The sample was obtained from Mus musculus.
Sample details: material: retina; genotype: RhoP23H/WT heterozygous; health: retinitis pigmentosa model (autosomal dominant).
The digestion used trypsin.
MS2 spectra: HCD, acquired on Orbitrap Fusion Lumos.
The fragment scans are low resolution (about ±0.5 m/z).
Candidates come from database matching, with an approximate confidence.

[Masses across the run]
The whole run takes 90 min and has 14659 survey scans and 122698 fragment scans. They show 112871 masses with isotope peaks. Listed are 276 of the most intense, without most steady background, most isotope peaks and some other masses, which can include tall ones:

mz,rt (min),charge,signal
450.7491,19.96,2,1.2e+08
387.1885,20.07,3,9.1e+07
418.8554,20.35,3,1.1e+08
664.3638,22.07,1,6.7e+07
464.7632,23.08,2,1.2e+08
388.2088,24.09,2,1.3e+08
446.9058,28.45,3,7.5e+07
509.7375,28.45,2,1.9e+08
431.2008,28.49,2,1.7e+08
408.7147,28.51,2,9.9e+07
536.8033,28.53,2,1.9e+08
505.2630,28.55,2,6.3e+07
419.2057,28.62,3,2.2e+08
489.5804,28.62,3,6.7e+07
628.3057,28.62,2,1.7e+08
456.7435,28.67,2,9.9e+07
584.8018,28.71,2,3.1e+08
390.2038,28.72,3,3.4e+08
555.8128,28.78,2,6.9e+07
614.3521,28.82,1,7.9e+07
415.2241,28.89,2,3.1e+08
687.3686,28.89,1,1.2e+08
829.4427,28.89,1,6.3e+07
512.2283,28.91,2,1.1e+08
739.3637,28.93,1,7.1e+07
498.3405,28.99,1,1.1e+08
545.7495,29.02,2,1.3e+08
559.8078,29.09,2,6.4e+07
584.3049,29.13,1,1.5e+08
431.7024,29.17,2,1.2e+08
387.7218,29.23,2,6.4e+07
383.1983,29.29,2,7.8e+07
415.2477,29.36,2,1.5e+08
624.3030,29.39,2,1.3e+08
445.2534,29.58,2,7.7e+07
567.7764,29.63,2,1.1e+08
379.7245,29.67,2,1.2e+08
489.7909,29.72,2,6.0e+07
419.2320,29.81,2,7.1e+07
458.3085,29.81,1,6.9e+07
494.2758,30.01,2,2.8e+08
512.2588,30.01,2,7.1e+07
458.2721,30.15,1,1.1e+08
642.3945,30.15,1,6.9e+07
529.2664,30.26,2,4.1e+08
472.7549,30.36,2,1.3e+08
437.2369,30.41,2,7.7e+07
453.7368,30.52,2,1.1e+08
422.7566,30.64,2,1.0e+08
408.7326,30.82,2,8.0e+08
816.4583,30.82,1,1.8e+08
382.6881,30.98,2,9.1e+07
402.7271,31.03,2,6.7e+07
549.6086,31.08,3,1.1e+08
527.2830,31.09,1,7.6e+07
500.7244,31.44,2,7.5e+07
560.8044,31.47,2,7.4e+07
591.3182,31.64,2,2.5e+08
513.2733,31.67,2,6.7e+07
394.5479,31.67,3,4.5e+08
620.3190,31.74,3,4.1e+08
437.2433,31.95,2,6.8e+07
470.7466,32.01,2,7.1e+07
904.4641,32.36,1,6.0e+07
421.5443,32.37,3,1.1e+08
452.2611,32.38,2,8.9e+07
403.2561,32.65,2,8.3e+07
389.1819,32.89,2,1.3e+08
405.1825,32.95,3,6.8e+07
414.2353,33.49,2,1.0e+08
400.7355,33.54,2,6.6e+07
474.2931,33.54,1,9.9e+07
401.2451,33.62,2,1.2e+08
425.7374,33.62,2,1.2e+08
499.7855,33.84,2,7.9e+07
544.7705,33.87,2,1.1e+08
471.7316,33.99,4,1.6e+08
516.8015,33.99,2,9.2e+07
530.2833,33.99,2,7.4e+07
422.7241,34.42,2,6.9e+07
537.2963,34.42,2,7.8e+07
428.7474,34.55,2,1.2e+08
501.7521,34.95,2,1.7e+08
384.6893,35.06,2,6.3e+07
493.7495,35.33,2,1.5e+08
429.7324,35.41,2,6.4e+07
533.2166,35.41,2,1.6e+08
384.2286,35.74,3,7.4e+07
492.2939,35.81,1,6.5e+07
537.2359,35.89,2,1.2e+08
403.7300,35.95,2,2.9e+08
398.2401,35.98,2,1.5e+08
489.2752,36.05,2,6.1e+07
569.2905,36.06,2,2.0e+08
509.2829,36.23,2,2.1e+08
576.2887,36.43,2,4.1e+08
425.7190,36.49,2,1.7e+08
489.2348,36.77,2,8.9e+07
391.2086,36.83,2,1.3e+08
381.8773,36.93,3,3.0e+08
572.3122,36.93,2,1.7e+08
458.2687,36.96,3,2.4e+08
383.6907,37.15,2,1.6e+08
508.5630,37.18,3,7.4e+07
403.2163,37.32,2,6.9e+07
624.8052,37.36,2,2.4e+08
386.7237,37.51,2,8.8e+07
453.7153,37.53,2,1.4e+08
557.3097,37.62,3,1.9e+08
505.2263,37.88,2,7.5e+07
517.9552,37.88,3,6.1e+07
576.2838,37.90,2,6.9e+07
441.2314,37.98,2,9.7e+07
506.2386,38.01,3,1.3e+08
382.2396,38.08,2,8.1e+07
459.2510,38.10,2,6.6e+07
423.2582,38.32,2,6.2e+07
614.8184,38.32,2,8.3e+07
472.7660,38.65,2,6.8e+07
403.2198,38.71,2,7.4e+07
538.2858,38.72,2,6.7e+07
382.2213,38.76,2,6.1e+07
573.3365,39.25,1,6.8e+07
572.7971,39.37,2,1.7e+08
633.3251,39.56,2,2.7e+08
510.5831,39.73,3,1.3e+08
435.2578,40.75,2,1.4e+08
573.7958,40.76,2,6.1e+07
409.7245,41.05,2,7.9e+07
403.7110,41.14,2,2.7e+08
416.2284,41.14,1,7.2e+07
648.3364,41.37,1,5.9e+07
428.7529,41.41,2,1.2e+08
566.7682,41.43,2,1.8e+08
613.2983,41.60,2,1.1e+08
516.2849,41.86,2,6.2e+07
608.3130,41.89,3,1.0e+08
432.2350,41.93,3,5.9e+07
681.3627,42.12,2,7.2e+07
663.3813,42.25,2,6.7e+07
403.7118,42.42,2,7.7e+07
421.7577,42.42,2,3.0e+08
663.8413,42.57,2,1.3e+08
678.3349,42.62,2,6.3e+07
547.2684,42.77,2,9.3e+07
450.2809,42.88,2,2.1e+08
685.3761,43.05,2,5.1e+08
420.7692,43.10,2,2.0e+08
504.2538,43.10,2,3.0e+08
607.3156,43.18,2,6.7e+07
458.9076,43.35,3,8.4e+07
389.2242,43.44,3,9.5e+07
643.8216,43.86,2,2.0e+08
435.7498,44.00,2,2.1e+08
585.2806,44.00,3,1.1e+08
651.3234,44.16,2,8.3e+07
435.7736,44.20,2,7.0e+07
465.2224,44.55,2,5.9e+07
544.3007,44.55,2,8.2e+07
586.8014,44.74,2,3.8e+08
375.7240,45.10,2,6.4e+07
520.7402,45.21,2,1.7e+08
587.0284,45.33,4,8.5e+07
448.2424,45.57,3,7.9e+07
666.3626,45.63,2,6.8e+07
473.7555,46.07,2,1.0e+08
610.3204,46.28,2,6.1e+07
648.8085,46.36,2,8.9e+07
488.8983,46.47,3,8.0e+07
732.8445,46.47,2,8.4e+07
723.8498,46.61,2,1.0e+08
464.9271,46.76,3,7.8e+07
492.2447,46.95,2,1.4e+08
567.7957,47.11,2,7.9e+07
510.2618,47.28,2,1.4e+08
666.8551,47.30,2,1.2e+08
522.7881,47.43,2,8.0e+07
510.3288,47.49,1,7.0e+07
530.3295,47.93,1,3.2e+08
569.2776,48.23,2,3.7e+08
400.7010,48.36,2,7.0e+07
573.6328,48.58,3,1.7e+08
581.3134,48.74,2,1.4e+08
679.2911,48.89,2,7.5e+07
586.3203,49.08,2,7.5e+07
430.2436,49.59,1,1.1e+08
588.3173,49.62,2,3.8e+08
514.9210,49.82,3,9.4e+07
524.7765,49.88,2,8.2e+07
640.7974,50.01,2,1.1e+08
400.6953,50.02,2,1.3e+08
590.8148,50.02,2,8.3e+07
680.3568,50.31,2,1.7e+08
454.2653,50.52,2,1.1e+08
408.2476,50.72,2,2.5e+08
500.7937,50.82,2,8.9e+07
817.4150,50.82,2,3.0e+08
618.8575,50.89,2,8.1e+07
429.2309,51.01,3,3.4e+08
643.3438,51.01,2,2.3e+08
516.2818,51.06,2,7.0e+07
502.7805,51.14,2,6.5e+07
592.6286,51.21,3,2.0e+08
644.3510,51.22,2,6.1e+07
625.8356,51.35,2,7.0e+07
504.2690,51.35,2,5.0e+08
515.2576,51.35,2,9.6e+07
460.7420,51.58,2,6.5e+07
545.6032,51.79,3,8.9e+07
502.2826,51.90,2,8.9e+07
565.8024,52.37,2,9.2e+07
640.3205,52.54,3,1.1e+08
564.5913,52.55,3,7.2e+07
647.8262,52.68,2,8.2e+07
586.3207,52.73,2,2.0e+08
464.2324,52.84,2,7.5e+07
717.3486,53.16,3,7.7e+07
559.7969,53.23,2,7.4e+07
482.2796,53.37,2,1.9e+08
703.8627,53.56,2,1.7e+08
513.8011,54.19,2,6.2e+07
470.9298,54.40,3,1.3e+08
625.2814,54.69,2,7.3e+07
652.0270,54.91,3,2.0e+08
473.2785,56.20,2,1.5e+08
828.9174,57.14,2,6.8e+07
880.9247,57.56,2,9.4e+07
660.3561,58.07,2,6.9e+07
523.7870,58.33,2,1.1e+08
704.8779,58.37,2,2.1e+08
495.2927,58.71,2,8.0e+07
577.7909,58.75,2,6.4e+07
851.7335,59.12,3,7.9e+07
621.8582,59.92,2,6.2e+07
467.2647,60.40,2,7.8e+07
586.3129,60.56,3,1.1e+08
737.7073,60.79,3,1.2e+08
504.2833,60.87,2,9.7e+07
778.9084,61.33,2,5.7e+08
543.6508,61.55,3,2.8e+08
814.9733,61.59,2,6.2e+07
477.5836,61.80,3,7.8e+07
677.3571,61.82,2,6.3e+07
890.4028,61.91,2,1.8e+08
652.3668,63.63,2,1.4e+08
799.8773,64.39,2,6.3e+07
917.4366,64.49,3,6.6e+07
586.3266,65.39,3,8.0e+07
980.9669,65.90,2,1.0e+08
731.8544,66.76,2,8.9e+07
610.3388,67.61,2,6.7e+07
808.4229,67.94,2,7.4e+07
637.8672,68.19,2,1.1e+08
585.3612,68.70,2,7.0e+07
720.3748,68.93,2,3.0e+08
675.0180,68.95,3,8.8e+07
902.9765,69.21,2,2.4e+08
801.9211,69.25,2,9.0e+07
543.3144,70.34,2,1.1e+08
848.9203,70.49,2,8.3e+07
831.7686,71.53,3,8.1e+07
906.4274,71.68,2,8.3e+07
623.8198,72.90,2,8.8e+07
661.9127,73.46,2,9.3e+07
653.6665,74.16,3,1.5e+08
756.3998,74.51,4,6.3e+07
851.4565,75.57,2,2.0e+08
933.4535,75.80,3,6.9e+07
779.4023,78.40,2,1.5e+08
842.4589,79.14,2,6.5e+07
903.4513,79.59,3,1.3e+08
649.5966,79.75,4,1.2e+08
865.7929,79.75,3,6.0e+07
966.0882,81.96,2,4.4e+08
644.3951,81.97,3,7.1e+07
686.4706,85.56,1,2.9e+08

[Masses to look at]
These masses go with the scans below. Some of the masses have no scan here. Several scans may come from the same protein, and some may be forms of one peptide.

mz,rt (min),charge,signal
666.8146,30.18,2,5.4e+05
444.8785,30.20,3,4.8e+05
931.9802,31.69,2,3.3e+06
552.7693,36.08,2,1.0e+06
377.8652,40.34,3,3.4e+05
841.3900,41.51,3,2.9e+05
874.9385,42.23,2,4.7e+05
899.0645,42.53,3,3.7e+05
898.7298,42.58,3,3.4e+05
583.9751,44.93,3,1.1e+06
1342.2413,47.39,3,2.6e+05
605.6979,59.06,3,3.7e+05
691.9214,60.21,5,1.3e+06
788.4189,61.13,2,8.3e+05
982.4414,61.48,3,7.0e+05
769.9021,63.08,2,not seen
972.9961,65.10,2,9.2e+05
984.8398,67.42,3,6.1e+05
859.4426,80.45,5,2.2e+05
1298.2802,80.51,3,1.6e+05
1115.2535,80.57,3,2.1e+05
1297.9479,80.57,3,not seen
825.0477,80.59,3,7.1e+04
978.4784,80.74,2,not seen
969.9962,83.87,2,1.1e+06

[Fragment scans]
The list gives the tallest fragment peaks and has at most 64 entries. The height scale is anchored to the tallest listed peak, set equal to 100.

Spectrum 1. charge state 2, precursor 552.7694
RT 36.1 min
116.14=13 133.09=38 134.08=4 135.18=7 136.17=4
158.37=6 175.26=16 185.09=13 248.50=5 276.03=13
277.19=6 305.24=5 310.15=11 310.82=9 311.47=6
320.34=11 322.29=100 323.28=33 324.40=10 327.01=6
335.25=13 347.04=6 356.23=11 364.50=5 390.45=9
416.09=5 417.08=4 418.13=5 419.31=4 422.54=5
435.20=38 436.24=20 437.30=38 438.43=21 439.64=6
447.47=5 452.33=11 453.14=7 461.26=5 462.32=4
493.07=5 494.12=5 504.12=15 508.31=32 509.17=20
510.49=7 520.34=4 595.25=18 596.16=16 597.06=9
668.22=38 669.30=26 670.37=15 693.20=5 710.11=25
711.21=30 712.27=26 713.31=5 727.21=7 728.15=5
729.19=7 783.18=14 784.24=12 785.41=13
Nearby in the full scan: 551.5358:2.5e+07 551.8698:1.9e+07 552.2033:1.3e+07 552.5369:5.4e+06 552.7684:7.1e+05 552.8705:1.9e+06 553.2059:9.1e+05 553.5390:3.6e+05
Peaks accounted for: {"y1": 175.26, "y2": 322.29, "y5": 668.22, "b4": 437.30, "b7": 783.18, "y2-NH3": 305.24, "y4-NH3": 520.34}
Proposed peptide: DHALMTNFR, probability 90%
Protein: Synaptonemal complex central element protein 2 (Syce2, Q505B8)

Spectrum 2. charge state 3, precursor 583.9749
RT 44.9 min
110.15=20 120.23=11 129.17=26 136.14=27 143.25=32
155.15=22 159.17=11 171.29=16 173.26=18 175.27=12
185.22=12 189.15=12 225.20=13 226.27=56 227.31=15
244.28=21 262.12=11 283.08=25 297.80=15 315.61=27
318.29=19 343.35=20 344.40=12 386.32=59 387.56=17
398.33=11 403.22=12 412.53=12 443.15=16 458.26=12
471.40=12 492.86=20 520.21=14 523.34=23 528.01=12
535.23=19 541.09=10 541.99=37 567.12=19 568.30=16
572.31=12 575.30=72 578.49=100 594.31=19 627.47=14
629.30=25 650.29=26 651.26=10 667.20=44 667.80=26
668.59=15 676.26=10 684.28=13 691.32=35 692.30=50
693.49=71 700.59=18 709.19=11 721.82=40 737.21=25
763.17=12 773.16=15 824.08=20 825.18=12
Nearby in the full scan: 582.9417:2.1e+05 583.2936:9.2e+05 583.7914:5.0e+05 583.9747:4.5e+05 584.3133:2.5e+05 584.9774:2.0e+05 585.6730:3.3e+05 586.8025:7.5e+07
Peaks accounted for: {"y1": 175.27, "y3": 386.32, "y4": 523.34, "y5": 594.31, "y5++": 297.80, "y9++": 492.86, "y12++": 627.47, "y15++": 763.17, "b2": 226.27, "b9++": 412.53, "a4": 398.33, "Imm-H": 110.15}
Proposed peptide: KPSIAAVVGSMDAHPNR, probability 99%
Protein: Protein argonaute-2 (Ago2, Q8CJG0)

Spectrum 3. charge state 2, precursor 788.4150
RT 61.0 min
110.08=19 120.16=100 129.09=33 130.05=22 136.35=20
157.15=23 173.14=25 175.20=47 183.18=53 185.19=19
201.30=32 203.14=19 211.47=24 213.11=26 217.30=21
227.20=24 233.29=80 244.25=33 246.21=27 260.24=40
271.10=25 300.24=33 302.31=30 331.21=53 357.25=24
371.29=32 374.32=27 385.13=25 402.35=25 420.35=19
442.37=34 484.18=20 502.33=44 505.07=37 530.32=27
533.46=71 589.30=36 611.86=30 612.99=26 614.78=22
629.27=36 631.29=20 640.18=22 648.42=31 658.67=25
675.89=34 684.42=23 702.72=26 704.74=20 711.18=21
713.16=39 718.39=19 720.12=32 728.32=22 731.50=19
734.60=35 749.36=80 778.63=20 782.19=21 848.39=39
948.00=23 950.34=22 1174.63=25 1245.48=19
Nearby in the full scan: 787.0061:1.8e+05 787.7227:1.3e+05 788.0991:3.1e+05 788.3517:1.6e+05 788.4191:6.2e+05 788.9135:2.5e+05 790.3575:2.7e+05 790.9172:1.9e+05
Peaks accounted for: {"y4": 420.35, "y5": 533.46, "y6": 648.42, "y7": 749.36, "y8": 848.39, "y11": 1174.63, "b2": 203.14, "b3": 260.24, "b4": 331.21, "b6": 530.32, "b7": 629.27, "b8": 728.32, "y1-H2O": 157.15, "y6-NH3": 631.29, "y7-H2O": 731.50, "b2-H2O": 185.19, "a5": 374.32, "a6": 502.33, "y1 or a2": 175.20, "b5 or y4-H2O": 402.35}
Proposed peptide: AMGAAQVVVTDLSASR, probability 99%
Protein: Sorbitol dehydrogenase (Sord, Q64442)

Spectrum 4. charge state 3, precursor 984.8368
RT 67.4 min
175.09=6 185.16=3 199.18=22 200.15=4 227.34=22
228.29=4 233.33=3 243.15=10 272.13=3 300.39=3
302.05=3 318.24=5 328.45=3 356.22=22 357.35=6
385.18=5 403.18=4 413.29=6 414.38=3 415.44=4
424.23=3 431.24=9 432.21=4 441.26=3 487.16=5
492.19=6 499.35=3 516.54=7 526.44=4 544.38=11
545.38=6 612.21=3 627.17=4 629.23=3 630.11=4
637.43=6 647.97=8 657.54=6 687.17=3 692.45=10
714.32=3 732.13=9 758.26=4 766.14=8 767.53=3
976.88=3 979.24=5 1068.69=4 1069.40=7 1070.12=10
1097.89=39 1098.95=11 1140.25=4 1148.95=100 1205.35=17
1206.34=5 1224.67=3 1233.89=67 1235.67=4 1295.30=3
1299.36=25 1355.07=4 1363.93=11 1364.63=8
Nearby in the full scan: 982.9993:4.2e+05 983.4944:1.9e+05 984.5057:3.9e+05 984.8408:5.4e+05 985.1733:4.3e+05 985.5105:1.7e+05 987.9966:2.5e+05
Peaks accounted for: nothing assigned
Proposed peptide: not identified

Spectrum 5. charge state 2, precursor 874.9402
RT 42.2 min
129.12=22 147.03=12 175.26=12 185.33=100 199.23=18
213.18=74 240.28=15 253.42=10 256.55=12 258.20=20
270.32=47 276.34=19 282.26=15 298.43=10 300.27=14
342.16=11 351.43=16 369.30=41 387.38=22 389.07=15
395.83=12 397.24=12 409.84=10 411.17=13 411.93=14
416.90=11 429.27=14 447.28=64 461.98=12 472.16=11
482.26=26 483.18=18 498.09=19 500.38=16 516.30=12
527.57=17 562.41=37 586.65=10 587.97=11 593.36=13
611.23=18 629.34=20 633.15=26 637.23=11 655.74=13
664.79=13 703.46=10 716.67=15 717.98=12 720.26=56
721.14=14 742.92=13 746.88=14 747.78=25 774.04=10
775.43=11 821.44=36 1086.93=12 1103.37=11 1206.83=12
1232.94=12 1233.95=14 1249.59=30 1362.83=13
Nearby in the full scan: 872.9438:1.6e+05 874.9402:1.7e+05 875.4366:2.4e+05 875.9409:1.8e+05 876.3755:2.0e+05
Peaks accounted for: {"y1": 147.03, "y2": 276.34, "y4": 447.28, "y5": 562.41, "y6": 633.15, "y7": 720.26, "y8": 821.44, "y8++": 411.17, "y11": 1249.59, "y12": 1362.83, "b2": 213.18, "b3": 300.27, "b4": 387.38, "b5": 500.38, "b6": 629.34, "y1-H2O": 129.12, "y2-H2O": 258.20, "y4-H2O": 429.27, "b3-H2O": 282.26, "b4-H2O": 369.30, "b5-H2O": 482.26, "a2": 185.33, "y7 isotope": 721.14}
Proposed peptide: VISSIEQK[Carbamyl]TSADGNEK, probability 90%
Protein: 14-3-3 protein gamma (Ywhag, P61982)

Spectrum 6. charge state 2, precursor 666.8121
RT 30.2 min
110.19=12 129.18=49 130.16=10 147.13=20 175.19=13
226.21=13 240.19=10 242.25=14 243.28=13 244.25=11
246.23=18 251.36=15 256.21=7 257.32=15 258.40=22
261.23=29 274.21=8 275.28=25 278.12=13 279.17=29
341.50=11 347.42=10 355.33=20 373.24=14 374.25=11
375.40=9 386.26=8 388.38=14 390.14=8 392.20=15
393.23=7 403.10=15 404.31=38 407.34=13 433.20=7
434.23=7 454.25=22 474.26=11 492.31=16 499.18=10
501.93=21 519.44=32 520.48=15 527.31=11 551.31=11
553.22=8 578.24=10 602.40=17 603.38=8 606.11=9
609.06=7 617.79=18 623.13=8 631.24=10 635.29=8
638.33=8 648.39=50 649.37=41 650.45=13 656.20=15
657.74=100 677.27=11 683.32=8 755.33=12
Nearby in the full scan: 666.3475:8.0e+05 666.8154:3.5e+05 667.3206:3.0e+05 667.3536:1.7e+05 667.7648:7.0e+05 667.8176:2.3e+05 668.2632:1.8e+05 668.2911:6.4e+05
Peaks accounted for: {"y1": 147.13, "y2": 261.23, "y5": 578.24, "y6": 677.27, "b2": 129.18, "b4": 390.14, "b5": 527.31, "b6": 656.20, "b7": 755.33, "b3-NH3": 226.21, "b4-NH3": 373.24, "a5": 499.18, "b6-H2O or y11++": 638.33, "precursor-H2O++": 657.74, "Imm-H": 110.19}
Proposed peptide: GANFHEVTTDNK, probability 99%
Protein: Glycine receptor subunit alpha-3 (Glra3, Q91XP5) (or a close relative)

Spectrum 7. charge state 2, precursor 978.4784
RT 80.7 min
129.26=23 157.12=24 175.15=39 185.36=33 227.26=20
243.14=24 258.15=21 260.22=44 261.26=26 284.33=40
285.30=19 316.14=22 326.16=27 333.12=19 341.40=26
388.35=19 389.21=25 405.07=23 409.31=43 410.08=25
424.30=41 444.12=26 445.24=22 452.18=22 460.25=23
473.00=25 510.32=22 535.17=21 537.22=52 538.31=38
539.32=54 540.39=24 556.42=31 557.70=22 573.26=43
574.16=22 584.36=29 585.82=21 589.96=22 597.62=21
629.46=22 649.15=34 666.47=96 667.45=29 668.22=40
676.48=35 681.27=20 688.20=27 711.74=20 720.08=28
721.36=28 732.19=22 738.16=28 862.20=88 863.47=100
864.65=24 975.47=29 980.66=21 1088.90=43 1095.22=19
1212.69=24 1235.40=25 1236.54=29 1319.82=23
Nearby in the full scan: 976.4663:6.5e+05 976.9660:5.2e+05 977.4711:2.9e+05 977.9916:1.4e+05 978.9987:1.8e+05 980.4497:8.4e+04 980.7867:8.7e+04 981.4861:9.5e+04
Peaks accounted for: {"y1": 175.15, "y3": 409.31, "y6": 666.47, "y8": 862.20, "y9": 975.47, "y10": 1088.90, "b2": 185.36, "b3": 316.14, "b6": 721.36, "b5-H2O": 556.42, "a2 or y1-H2O": 157.12, "y6 isotope": 667.45}
Proposed peptide: LAMQ[Deamidated]EFM[Oxidation]ILPVGAESFR, probability 65% / LAMQEFM[Oxidation]ILPVGAESFR at M+1, probability 35%
Protein: Gamma-enolase (Eno2, P17183)

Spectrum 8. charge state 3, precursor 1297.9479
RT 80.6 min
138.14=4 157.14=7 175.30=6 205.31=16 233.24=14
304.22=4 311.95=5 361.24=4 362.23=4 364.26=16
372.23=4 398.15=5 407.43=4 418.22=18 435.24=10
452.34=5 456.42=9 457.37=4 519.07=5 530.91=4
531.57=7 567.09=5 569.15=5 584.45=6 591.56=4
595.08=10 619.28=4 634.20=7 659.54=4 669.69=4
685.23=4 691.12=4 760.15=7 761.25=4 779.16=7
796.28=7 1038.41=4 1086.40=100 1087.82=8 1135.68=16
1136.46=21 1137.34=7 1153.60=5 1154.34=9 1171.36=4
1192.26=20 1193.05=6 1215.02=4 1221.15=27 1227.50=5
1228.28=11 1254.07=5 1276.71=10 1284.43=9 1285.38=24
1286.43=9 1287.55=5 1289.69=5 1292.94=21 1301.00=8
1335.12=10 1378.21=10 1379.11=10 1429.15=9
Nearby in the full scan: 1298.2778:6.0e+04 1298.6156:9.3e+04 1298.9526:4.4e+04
Peaks accounted for: {"y1": 175.30, "y2": 304.22, "y3": 361.24, "y4": 418.22, "y6": 659.54, "y19++": 1086.40, "y20++": 1135.68, "y21++": 1192.26, "b2": 233.24, "b3": 364.26, "b4": 435.24, "b5": 595.08, "b8": 796.28, "y1-H2O": 157.14, "b6-H2O": 634.20, "a2": 205.31, "b27-H2O++ or b27-NH3++": 1429.15}
Proposed peptide: TMMAC[Carbamidomethyl]GGSIQTSVNALVPDVLGHC[Carbamidomethyl]QVFEETQIGGER, probability 90%
Protein: T-complex protein 1 subunit eta (Cct7, P80313)

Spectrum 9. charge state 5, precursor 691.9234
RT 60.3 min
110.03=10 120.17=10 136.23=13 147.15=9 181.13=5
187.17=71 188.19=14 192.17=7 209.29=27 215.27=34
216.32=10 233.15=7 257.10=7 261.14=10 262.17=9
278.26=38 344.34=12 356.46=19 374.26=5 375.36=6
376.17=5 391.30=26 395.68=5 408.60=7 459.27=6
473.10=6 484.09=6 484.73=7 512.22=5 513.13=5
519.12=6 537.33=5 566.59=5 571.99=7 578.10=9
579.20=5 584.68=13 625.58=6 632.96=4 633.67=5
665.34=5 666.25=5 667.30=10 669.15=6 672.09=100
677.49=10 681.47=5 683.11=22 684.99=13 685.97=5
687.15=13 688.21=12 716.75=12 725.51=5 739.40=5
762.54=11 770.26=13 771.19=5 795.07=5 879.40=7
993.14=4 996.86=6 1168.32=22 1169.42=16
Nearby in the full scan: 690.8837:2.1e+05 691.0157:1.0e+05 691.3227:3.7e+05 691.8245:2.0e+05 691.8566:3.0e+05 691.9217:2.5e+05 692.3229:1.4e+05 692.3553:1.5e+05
Peaks accounted for: {"y1": 147.15, "y8++": 537.33, "b2": 187.17, "b8": 770.26, "Imm-H": 110.03, "Imm-F": 120.17, "Imm-Y": 136.23, "b8 isotope": 771.19}
Proposed peptide: DAGMPIQGQPC[Carbamidomethyl]FC[Carbamidomethyl]KYAQGADSVEPM[Oxidation]FRHLK at M+1, probability 45% / something unlisted, probability 55%
Protein: Protein argonaute-2 (Ago2, Q8CJG0) (or a close relative), if the peptide is right

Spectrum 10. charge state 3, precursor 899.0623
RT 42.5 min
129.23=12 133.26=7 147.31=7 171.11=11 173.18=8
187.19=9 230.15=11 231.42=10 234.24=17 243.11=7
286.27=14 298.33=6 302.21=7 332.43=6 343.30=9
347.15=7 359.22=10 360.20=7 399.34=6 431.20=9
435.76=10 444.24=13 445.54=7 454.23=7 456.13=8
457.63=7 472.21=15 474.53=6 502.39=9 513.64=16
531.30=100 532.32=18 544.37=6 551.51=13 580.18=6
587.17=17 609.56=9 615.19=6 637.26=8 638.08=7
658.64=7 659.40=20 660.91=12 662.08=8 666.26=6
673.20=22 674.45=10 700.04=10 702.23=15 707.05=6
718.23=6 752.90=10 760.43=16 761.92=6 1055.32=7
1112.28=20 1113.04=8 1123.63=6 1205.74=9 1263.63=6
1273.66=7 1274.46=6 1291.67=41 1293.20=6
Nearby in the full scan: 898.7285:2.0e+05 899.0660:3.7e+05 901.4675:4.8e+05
Peaks accounted for: {"y2": 234.24, "y3": 347.15, "y5": 531.30, "y6": 659.40, "y7": 760.43, "y10++": 551.51, "y12": 1273.66, "y12++": 637.26, "y13++": 673.20, "y14++": 752.90, "y20++": 1112.28, "b2": 171.11, "b3": 286.27, "b4": 343.30, "b5": 472.21, "b6": 587.17, "b7": 702.23, "b5-H2O": 454.23, "a5": 444.24, "y5 isotope": 532.32}
Proposed peptide: IGDGEDDETEEC[Carbamidomethyl]AGDVNQTKPSLSK at M+1, probability 75% / IGDGEDDETEEC[Carbamidomethyl]AGDVNQ[Deamidated]TKPSLSK, probability 5% / IGDGEDDETEEC[Carbamidomethyl]AGDVN[Deamidated]QTKPSLSK, probability 5%
Protein: C-Jun-amino-terminal kinase-interacting protein 3 (Mapk8ip3, Q9ESN9)

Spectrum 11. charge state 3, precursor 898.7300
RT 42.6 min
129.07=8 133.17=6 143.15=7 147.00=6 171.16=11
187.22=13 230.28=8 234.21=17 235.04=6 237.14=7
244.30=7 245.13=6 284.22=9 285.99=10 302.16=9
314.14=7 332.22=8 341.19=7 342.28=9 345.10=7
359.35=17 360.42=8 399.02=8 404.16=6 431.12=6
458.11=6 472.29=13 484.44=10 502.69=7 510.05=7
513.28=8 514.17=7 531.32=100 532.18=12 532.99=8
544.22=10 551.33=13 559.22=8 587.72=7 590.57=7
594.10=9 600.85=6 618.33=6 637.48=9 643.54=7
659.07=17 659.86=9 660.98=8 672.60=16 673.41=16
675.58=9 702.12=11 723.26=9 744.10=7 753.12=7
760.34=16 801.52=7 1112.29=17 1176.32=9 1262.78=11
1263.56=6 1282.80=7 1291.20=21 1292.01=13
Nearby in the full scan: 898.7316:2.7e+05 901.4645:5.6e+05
Peaks accounted for: {"y1": 147.00, "y2": 234.21, "y5": 531.32, "y7": 760.34, "y10++": 551.33, "y12++": 637.48, "y14++": 753.12, "y20++": 1112.29, "y21++": 1176.32, "y23++": 1262.78, "y24++": 1291.20, "b2": 171.16, "b3": 285.99, "b5": 472.29, "b7": 702.12, "b12++": 675.58, "y1-H2O": 129.07, "y5-H2O": 513.28, "a2": 143.15, "a6": 559.22, "y5 isotope": 532.18}
Proposed peptide: IGDGEDDETEEC[Carbamidomethyl]AGDVNQTKPSLSK, probability 99%
Protein: C-Jun-amino-terminal kinase-interacting protein 3 (Mapk8ip3, Q9ESN9)

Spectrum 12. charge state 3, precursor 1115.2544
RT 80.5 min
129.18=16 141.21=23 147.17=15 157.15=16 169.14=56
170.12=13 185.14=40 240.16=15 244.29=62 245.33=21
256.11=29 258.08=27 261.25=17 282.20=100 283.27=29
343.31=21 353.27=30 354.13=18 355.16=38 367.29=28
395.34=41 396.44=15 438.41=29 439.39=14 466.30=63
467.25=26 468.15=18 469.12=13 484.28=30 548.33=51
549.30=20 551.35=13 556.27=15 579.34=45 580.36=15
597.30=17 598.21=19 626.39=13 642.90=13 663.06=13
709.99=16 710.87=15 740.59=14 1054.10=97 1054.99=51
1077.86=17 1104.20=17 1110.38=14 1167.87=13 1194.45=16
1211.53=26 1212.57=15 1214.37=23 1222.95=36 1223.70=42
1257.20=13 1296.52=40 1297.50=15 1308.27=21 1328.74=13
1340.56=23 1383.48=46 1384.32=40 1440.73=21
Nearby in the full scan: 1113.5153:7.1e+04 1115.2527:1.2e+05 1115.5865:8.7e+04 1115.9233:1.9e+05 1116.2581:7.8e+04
Peaks accounted for: {"y1": 147.17, "y2": 261.25, "y5": 548.33, "b2": 185.14, "b3": 282.20, "b4": 353.27, "b5": 466.30, "b6": 579.34, "y1-H2O": 129.18, "a2": 157.15, "b5 isotope": 467.25, "y5 isotope": 549.30, "b6 isotope": 580.36}
Proposed peptide: IAPALISSGISVVEQEKLDNLM[Oxidation]LELDGTENK at M+1, probability 50% / IAPALISSGISVVEQEKLDN[Deamidated]LM[Oxidation]LELDGTENK, probability 20% / IAPALISSGISVVEQ[Deamidated]EKLDNLM[Oxidation]LELDGTENK, probability 10% / something unlisted, probability 20%
Protein: Gamma-enolase (Eno2, P17183)

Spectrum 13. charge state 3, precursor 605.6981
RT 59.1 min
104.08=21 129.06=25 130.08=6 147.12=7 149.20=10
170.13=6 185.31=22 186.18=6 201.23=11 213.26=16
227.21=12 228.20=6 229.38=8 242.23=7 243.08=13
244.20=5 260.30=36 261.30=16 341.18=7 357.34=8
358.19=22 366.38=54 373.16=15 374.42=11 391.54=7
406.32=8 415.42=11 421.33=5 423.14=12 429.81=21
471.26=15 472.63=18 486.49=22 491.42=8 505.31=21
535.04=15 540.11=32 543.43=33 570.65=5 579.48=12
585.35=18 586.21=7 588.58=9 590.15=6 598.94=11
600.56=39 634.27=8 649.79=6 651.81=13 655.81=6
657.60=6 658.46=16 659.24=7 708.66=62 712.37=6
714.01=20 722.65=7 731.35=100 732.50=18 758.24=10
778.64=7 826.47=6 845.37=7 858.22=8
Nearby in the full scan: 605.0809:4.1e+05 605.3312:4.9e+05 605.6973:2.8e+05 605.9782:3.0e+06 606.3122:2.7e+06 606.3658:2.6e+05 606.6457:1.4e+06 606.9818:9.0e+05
Peaks accounted for: {"y1": 147.12, "b4": 415.42, "b11++": 570.65, "y5-NH3": 658.46}
Proposed peptide: LPGFGEIRVLGFRPKK at M+1, probability 40% / KLPGFGEIRVLGFRPK at M+1, probability 20% / something unlisted, probability 40%

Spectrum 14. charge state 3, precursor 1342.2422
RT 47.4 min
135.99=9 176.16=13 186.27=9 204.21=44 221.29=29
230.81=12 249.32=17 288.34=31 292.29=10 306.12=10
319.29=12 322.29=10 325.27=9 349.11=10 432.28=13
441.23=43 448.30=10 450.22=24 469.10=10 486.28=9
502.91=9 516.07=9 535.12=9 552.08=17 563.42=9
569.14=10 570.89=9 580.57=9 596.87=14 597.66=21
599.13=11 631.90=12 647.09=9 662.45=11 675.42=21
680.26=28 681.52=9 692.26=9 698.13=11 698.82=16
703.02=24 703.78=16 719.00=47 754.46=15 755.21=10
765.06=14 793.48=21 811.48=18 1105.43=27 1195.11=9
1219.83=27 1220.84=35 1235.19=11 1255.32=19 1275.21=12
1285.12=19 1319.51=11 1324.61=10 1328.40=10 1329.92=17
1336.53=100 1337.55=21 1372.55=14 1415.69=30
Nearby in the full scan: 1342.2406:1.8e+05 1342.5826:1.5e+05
Peaks accounted for: {"y2": 204.21, "y3": 319.29, "y4": 448.30, "y9++": 502.91, "y11++": 631.90, "y14++": 754.46, "y22++": 1105.43, "y24++": 1220.84, "y25++": 1285.12, "y28++": 1415.69, "b2": 249.32, "b3": 306.12, "b7": 811.48, "y2-H2O": 186.27, "b3-H2O": 288.34, "b26-H2O++": 1329.92, "a2": 221.29, "y12++ or y20+++": 675.42, "b7-H2O or b14++": 793.48, "precursor-H2O+++": 1336.53, "Imm-Y": 135.99}
Proposed peptide: FTGYQTIQQQSSSETEGEGGN[Deamidated]TADASSEEEGDRVEDGK, probability 65% / FTGYQTIQQQSSSETEGEGGNTADASSEEEGDRVEDGK at M+1, probability 10% / something unlisted, probability 25%
Protein: Hepatoma-derived growth factor-related protein 3 (Hdgfl3, Q9JMG7), if the peptide is right

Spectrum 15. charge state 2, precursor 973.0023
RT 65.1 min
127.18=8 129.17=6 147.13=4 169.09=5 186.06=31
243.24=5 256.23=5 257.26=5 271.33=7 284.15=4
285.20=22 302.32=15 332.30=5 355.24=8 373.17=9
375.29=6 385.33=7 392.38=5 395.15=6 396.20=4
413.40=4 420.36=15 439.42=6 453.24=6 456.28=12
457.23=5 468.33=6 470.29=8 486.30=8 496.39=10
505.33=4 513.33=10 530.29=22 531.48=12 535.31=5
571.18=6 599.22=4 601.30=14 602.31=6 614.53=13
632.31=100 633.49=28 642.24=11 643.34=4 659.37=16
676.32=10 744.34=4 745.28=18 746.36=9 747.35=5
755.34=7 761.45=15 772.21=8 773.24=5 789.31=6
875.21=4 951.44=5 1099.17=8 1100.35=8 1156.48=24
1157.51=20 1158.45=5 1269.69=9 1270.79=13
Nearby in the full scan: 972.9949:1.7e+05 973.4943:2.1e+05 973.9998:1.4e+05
Peaks accounted for: {"y1": 147.13, "y3": 420.36, "y4": 535.31, "y5": 632.31, "y10": 1156.48, "y11": 1269.69, "b2": 186.06, "b3": 285.20, "b4": 456.28, "b5": 513.33, "b6": 676.32, "b7": 789.31, "y1-H2O": 129.17, "y2-NH3": 243.24, "b2-NH3": 169.09, "b5-NH3": 496.39, "b6-NH3": 659.37, "a7": 761.45, "y6 or y13++": 745.28, "y5 isotope": 633.49, "y10 isotope": 1157.51}
Proposed peptide: ANVK[Carbamyl]GYLGPEQLPDC[Carbamidomethyl]LK, probability 90%
Protein: Malate dehydrogenase, mitochondrial (Mdh2, P08249)

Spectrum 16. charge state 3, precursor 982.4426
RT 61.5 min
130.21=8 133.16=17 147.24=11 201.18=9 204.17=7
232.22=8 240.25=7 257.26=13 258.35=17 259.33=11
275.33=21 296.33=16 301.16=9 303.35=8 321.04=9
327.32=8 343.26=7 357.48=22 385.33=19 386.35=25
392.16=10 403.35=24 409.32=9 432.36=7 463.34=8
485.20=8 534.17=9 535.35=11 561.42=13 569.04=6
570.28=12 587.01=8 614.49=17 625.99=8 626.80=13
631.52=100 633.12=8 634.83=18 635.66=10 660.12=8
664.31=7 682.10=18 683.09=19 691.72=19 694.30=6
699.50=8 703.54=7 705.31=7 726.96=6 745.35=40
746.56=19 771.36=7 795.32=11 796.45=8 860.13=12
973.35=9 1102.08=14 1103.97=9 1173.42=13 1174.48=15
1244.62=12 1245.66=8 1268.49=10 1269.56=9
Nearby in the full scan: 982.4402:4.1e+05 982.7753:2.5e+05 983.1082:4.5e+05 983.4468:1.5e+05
Peaks accounted for: {"y1": 147.24, "y2": 275.33, "y3": 403.35, "y4": 534.17, "y5": 631.52, "y6": 745.35, "y8": 973.35, "y10": 1173.42, "y11": 1244.62, "b3": 296.33, "b4": 409.32, "b8": 795.32, "b12++": 570.28, "b13": 1268.49, "b13++": 634.83, "b14++": 691.72, "b15++": 771.36, "y2-H2O": 257.26, "b6-H2O": 535.35, "b7-H2O": 664.31, "b13-H2O++": 625.99, "y11 isotope": 1245.66, "b13 isotope": 1269.56}
Proposed peptide: ASHLGSELGGTEELC[Carbamidomethyl]C[Carbamidomethyl]AAELDNPMQQK, probability 99%
Protein: Phospholipid transfer protein C2CD2L (C2cd2l, Q80X80)

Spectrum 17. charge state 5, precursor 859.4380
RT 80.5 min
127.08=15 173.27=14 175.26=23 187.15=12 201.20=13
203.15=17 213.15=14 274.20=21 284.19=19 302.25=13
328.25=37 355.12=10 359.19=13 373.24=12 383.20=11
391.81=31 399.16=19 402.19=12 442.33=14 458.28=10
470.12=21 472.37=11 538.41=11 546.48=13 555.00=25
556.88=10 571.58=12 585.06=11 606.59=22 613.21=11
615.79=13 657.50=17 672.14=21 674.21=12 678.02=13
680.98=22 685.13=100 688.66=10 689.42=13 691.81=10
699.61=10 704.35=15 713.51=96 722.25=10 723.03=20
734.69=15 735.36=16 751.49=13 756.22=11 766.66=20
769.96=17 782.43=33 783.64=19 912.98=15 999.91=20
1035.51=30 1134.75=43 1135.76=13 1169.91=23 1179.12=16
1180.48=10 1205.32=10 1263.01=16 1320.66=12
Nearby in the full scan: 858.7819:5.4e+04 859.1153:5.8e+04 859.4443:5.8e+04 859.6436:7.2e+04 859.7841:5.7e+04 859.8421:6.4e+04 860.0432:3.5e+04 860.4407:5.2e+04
Peaks accounted for: {"y1": 175.26, "y3++": 213.15, "y4": 538.41, "y5": 685.13, "y6": 782.43, "y6++": 391.81, "y7++": 442.33, "y10++": 555.00, "y13++": 688.66, "y14++": 766.66, "y21++": 1169.91, "y22++": 1205.32, "y23++": 1263.01, "y24++": 1320.66, "y25+++": 912.98, "b2": 203.15, "b3": 274.20, "b5": 458.28, "b7": 674.21, "b13++": 672.14}
Proposed peptide: AMAALTDHPYASLTLPDDAASDC[Carbamidomethyl]LFLRPGLPGATPFLLHR at M+1, probability 40% / AMAALTDHPYASLTLPDDAASDC[Carbamidomethyl]LFLR[Deamidated]PGLPGATPFLLHR, probability 15% / something unlisted, probability 45%
Protein: Putative hydrolase DDAH2 (Ddah2, Q99LD8), if the peptide is right

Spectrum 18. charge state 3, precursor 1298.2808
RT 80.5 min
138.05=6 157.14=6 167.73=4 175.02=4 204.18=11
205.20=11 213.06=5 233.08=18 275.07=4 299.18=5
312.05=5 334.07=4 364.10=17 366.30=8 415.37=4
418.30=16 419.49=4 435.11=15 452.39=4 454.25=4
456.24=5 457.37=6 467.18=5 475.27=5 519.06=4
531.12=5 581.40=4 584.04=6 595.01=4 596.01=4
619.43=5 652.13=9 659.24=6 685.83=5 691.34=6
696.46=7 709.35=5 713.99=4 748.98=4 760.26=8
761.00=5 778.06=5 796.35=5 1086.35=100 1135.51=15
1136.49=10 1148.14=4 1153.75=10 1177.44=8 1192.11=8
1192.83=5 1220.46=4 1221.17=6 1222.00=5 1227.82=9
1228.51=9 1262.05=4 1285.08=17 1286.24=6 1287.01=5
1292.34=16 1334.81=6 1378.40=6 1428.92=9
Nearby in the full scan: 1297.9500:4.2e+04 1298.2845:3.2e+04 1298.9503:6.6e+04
Against scan 8, this peptide measures about 1.00 Da heavier. The peaks in common include that scan's b5, b8, y1, y4, y6, y19++, y20++ and y21++.
Peaks accounted for: {"y1": 175.02, "y4": 418.30, "y5": 531.12, "y6": 659.24, "y7": 760.26, "y19++": 1086.35, "y20++": 1135.51, "y21++": 1192.11, "y22++": 1227.82, "y23++": 1285.08, "y24++": 1334.81, "y26++": 1428.92, "y32+++": 1153.75, "b2": 233.08, "b3": 364.10, "b4": 435.11, "b5": 595.01, "b6": 652.13, "b8": 796.35, "y1-H2O": 157.14, "precursor-H2O+++": 1292.34, "y4 isotope": 419.49}
Proposed peptide: TMMAC[Carbamidomethyl]GGSIQTSVN[Deamidated]ALVPDVLGHC[Carbamidomethyl]QVFEETQIGGER, probability 65% / TMMAC[Carbamidomethyl]GGSIQTSVNALVPDVLGHC[Carbamidomethyl]QVFEETQIGGER at M+1, probability 20%
Protein: T-complex protein 1 subunit eta (Cct7, P80313)

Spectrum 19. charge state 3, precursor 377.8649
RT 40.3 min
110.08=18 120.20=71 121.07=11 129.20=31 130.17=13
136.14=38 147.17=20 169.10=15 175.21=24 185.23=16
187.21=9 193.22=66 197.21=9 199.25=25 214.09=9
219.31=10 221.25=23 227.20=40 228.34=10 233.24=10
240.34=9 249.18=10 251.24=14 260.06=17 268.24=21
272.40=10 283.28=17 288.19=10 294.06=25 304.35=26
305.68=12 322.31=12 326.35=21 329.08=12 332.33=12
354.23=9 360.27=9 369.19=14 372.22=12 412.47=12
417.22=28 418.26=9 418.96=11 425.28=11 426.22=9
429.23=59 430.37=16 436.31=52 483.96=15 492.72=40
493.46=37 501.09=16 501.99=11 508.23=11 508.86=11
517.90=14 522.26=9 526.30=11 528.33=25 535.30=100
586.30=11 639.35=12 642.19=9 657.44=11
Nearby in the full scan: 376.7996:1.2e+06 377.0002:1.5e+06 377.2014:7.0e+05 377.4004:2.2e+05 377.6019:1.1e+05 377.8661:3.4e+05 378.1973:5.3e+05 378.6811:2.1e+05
Peaks accounted for: {"y1": 147.17, "y3": 332.33, "b6++": 251.24, "b9++": 436.31, "b10++": 493.46, "b2 or y1-H2O": 129.20}
Proposed peptide: GASGVELWANK, probability 90%
Protein: Inositol polyphosphate 1-phosphatase (Inpp1, P49442)

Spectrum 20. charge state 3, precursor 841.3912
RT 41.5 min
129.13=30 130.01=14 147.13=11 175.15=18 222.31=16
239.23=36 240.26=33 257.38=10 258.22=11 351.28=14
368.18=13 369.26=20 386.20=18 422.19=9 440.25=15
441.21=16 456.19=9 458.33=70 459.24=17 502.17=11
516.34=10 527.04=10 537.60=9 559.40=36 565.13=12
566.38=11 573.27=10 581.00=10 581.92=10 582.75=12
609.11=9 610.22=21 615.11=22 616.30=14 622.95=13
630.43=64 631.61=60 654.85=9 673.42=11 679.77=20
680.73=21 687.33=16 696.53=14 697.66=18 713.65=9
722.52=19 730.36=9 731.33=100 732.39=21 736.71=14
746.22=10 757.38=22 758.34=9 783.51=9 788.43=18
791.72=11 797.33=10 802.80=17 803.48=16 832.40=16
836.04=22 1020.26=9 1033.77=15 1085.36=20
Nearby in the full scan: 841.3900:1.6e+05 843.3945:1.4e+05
Peaks accounted for: {"y1": 175.15, "y4": 458.33, "y5": 559.40, "y6": 630.43, "y7": 731.33, "y8": 832.40, "y14++": 757.38, "y19++": 1033.77, "b2++": 129.13, "b3": 386.20, "y20-H3PO4++": 1020.26, "b2-H2O": 239.23, "b3-H2O": 368.18, "b3-NH3": 369.26, "b13-H3PO4++": 696.53, "b4-NH3 or y4-H2O": 440.25, "y4 isotope": 459.24, "y7 isotope": 732.39}
Proposed peptide: QKEAGLSQS[Phospho]HDDLSNTTATPSVR, probability 55% / QKEAGLS[Phospho]QSHDDLSNTTATPSVR, probability 30% / QKEAGLSQSHDDLS[Phospho]NTTATPSVR, probability 10%
Protein: Phospholipid transfer protein C2CD2L (C2cd2l, Q80X80)

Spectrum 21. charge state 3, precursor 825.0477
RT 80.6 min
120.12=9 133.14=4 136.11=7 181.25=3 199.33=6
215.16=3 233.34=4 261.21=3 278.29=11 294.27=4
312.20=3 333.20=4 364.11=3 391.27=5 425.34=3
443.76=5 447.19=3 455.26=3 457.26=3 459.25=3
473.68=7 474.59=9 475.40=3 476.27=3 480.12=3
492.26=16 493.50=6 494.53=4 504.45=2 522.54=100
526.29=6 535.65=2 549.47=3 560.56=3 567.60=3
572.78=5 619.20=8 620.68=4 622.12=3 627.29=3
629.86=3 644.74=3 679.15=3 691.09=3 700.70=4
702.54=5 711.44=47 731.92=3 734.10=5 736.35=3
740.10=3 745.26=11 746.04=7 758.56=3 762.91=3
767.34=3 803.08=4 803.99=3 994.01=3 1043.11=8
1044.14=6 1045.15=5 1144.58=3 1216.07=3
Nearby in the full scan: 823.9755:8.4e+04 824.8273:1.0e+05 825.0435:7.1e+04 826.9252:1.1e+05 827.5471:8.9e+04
Peaks accounted for: {"y5": 619.20, "y9++": 522.54, "y10": 1144.58, "y10++": 572.78, "b2": 278.29, "b3": 391.27, "b4": 492.26, "Imm-F": 120.12}
Proposed peptide: YNLTPTIFFC[Carbamidomethyl]ATPPDDGNLC[Carbamidomethyl]R at M+1, probability 45% / something unlisted, probability 55%
Protein: Sorbitol dehydrogenase (Sord, Q64442), if the peptide is right

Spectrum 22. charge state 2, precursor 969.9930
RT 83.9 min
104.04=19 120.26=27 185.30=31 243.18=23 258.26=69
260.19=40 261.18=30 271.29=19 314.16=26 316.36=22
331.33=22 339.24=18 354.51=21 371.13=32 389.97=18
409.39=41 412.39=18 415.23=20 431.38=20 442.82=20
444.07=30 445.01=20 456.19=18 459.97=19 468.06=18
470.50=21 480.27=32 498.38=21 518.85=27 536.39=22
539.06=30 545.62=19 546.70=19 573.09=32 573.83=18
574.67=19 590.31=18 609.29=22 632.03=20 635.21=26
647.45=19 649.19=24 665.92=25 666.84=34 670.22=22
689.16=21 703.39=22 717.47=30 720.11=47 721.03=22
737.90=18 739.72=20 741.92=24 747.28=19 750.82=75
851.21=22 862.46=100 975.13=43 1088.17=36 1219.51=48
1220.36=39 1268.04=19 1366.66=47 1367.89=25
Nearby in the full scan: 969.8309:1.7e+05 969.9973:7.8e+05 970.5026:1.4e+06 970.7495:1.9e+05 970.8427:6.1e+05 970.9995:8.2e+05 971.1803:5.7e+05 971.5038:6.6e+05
Peaks accounted for: {"y5": 609.29, "y8": 862.46, "y9": 975.13, "y10": 1088.17, "y11": 1219.51, "y12": 1366.66, "b4": 444.07, "b5": 573.09, "b6": 720.11, "b7": 851.21, "y6-NH3": 649.19, "y7-H2O": 747.28, "Imm-M": 104.04, "b6 isotope": 721.03, "y11 isotope": 1220.36}
Proposed peptide: LAMQEFMILPVGAESFR, probability 99%
Protein: Gamma-enolase (Eno2, P17183)

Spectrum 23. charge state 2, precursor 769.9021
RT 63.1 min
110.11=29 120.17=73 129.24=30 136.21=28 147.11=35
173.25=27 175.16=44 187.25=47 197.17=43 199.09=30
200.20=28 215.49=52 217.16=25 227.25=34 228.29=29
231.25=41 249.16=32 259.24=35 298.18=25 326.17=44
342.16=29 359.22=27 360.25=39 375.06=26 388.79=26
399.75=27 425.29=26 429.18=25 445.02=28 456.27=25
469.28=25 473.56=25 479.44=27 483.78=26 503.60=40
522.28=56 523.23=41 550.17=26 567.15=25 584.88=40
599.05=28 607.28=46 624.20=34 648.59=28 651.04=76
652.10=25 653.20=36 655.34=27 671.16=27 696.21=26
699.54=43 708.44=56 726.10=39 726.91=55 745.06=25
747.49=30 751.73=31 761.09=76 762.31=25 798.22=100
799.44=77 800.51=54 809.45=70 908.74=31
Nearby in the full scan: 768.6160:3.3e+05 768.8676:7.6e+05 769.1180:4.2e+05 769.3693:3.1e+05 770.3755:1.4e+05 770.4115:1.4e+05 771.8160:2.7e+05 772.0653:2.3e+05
Peaks accounted for: {"y1": 147.11, "y5": 607.28, "y6": 708.44, "y7": 809.45, "b2-H2O": 197.17, "b3-H2O": 326.17, "a2": 187.25, "precursor-H2O++": 761.09, "Imm-F": 120.17}
Proposed peptide: ITEESAVTTFEALK, probability 99%
Protein: E3 ubiquitin-protein ligase Rnf220 (Rnf220, Q6PDX6)

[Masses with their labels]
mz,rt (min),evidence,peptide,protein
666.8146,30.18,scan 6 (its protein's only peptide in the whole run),GANFHEVTTDNK,Glra3 (or a close relative) (rests on one peptide)
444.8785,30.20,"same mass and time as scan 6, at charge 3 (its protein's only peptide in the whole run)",GANFHEVTTDNK,Glra3 (or a close relative) (rests on one peptide)
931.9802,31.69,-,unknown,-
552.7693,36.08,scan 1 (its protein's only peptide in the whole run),DHALMTNFR,Syce2 (rests on one peptide)
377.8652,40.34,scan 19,GASGVELWANK,Inpp1
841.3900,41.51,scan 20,QKEAGLSQS[Phospho]HDDLSNTTATPSVR (site uncertain),C2cd2l
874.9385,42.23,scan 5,VISSIEQK[Carbamyl]TSADGNEK,Ywhag
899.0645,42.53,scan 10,IGDGEDDETEEC[Carbamidomethyl]AGDVNQTKPSLSK at M+1 (modification uncertain),Mapk8ip3
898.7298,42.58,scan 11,IGDGEDDETEEC[Carbamidomethyl]AGDVNQTKPSLSK,Mapk8ip3
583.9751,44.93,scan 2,KPSIAAVVGSMDAHPNR,Ago2
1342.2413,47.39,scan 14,FTGYQTIQQQSSSETEGEGGN[Deamidated]TADASSEEEGDRVEDGK (uncertain),"Hdgfl3, if the peptide is right"
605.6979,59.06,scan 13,LPGFGEIRVLGFRPKK at M+1 (only a guess),-
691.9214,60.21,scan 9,DAGMPIQGQPC[Carbamidomethyl]FC[Carbamidomethyl]KYAQGADSVEPM[Oxidation]FRHLK at M+1 (only a guess),"Ago2 (or a close relative), if the peptide is right"
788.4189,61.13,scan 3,AMGAAQVVVTDLSASR,Sord
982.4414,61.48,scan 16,ASHLGSELGGTEELC[Carbamidomethyl]C[Carbamidomethyl]AAELDNPMQQK,C2cd2l
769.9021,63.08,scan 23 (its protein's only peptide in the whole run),ITEESAVTTFEALK,Rnf220 (rests on one peptide)
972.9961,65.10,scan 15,ANVK[Carbamyl]GYLGPEQLPDC[Carbamidomethyl]LK,Mdh2
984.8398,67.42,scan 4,unknown,-
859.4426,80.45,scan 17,AMAALTDHPYASLTLPDDAASDC[Carbamidomethyl]LFLRPGLPGATPFLLHR at M+1 (only a guess),"Ddah2, if the peptide is right"
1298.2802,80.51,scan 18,TMMAC[Carbamidomethyl]GGSIQTSVN[Deamidated]ALVPDVLGHC[Carbamidomethyl]QVFEETQIGGER (uncertain),Cct7
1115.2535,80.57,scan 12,IAPALISSGISVVEQEKLDNLM[Oxidation]LELDGTENK at M+1 (modification uncertain),Eno2
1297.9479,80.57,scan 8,TMMAC[Carbamidomethyl]GGSIQTSVNALVPDVLGHC[Carbamidomethyl]QVFEETQIGGER,Cct7
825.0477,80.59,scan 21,YNLTPTIFFC[Carbamidomethyl]ATPPDDGNLC[Carbamidomethyl]R at M+1 (only a guess),"Sord, if the peptide is right"
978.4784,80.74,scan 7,LAMQ[Deamidated]EFM[Oxidation]ILPVGAESFR (uncertain),Eno2
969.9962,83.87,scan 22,LAMQEFMILPVGAESFR,Eno2

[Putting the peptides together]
- Scans 7, 12 and 22: 2 peptides of Gamma-enolase (Eno2, P17183). These scans cover residues 73-103 and 163-179 of its 434 residues.
- Scans 16 and 20: 2 peptides of Phospholipid transfer protein C2CD2L (C2cd2l, Q80X80). These scans cover residues 295-321 and 654-676 of its 706 residues.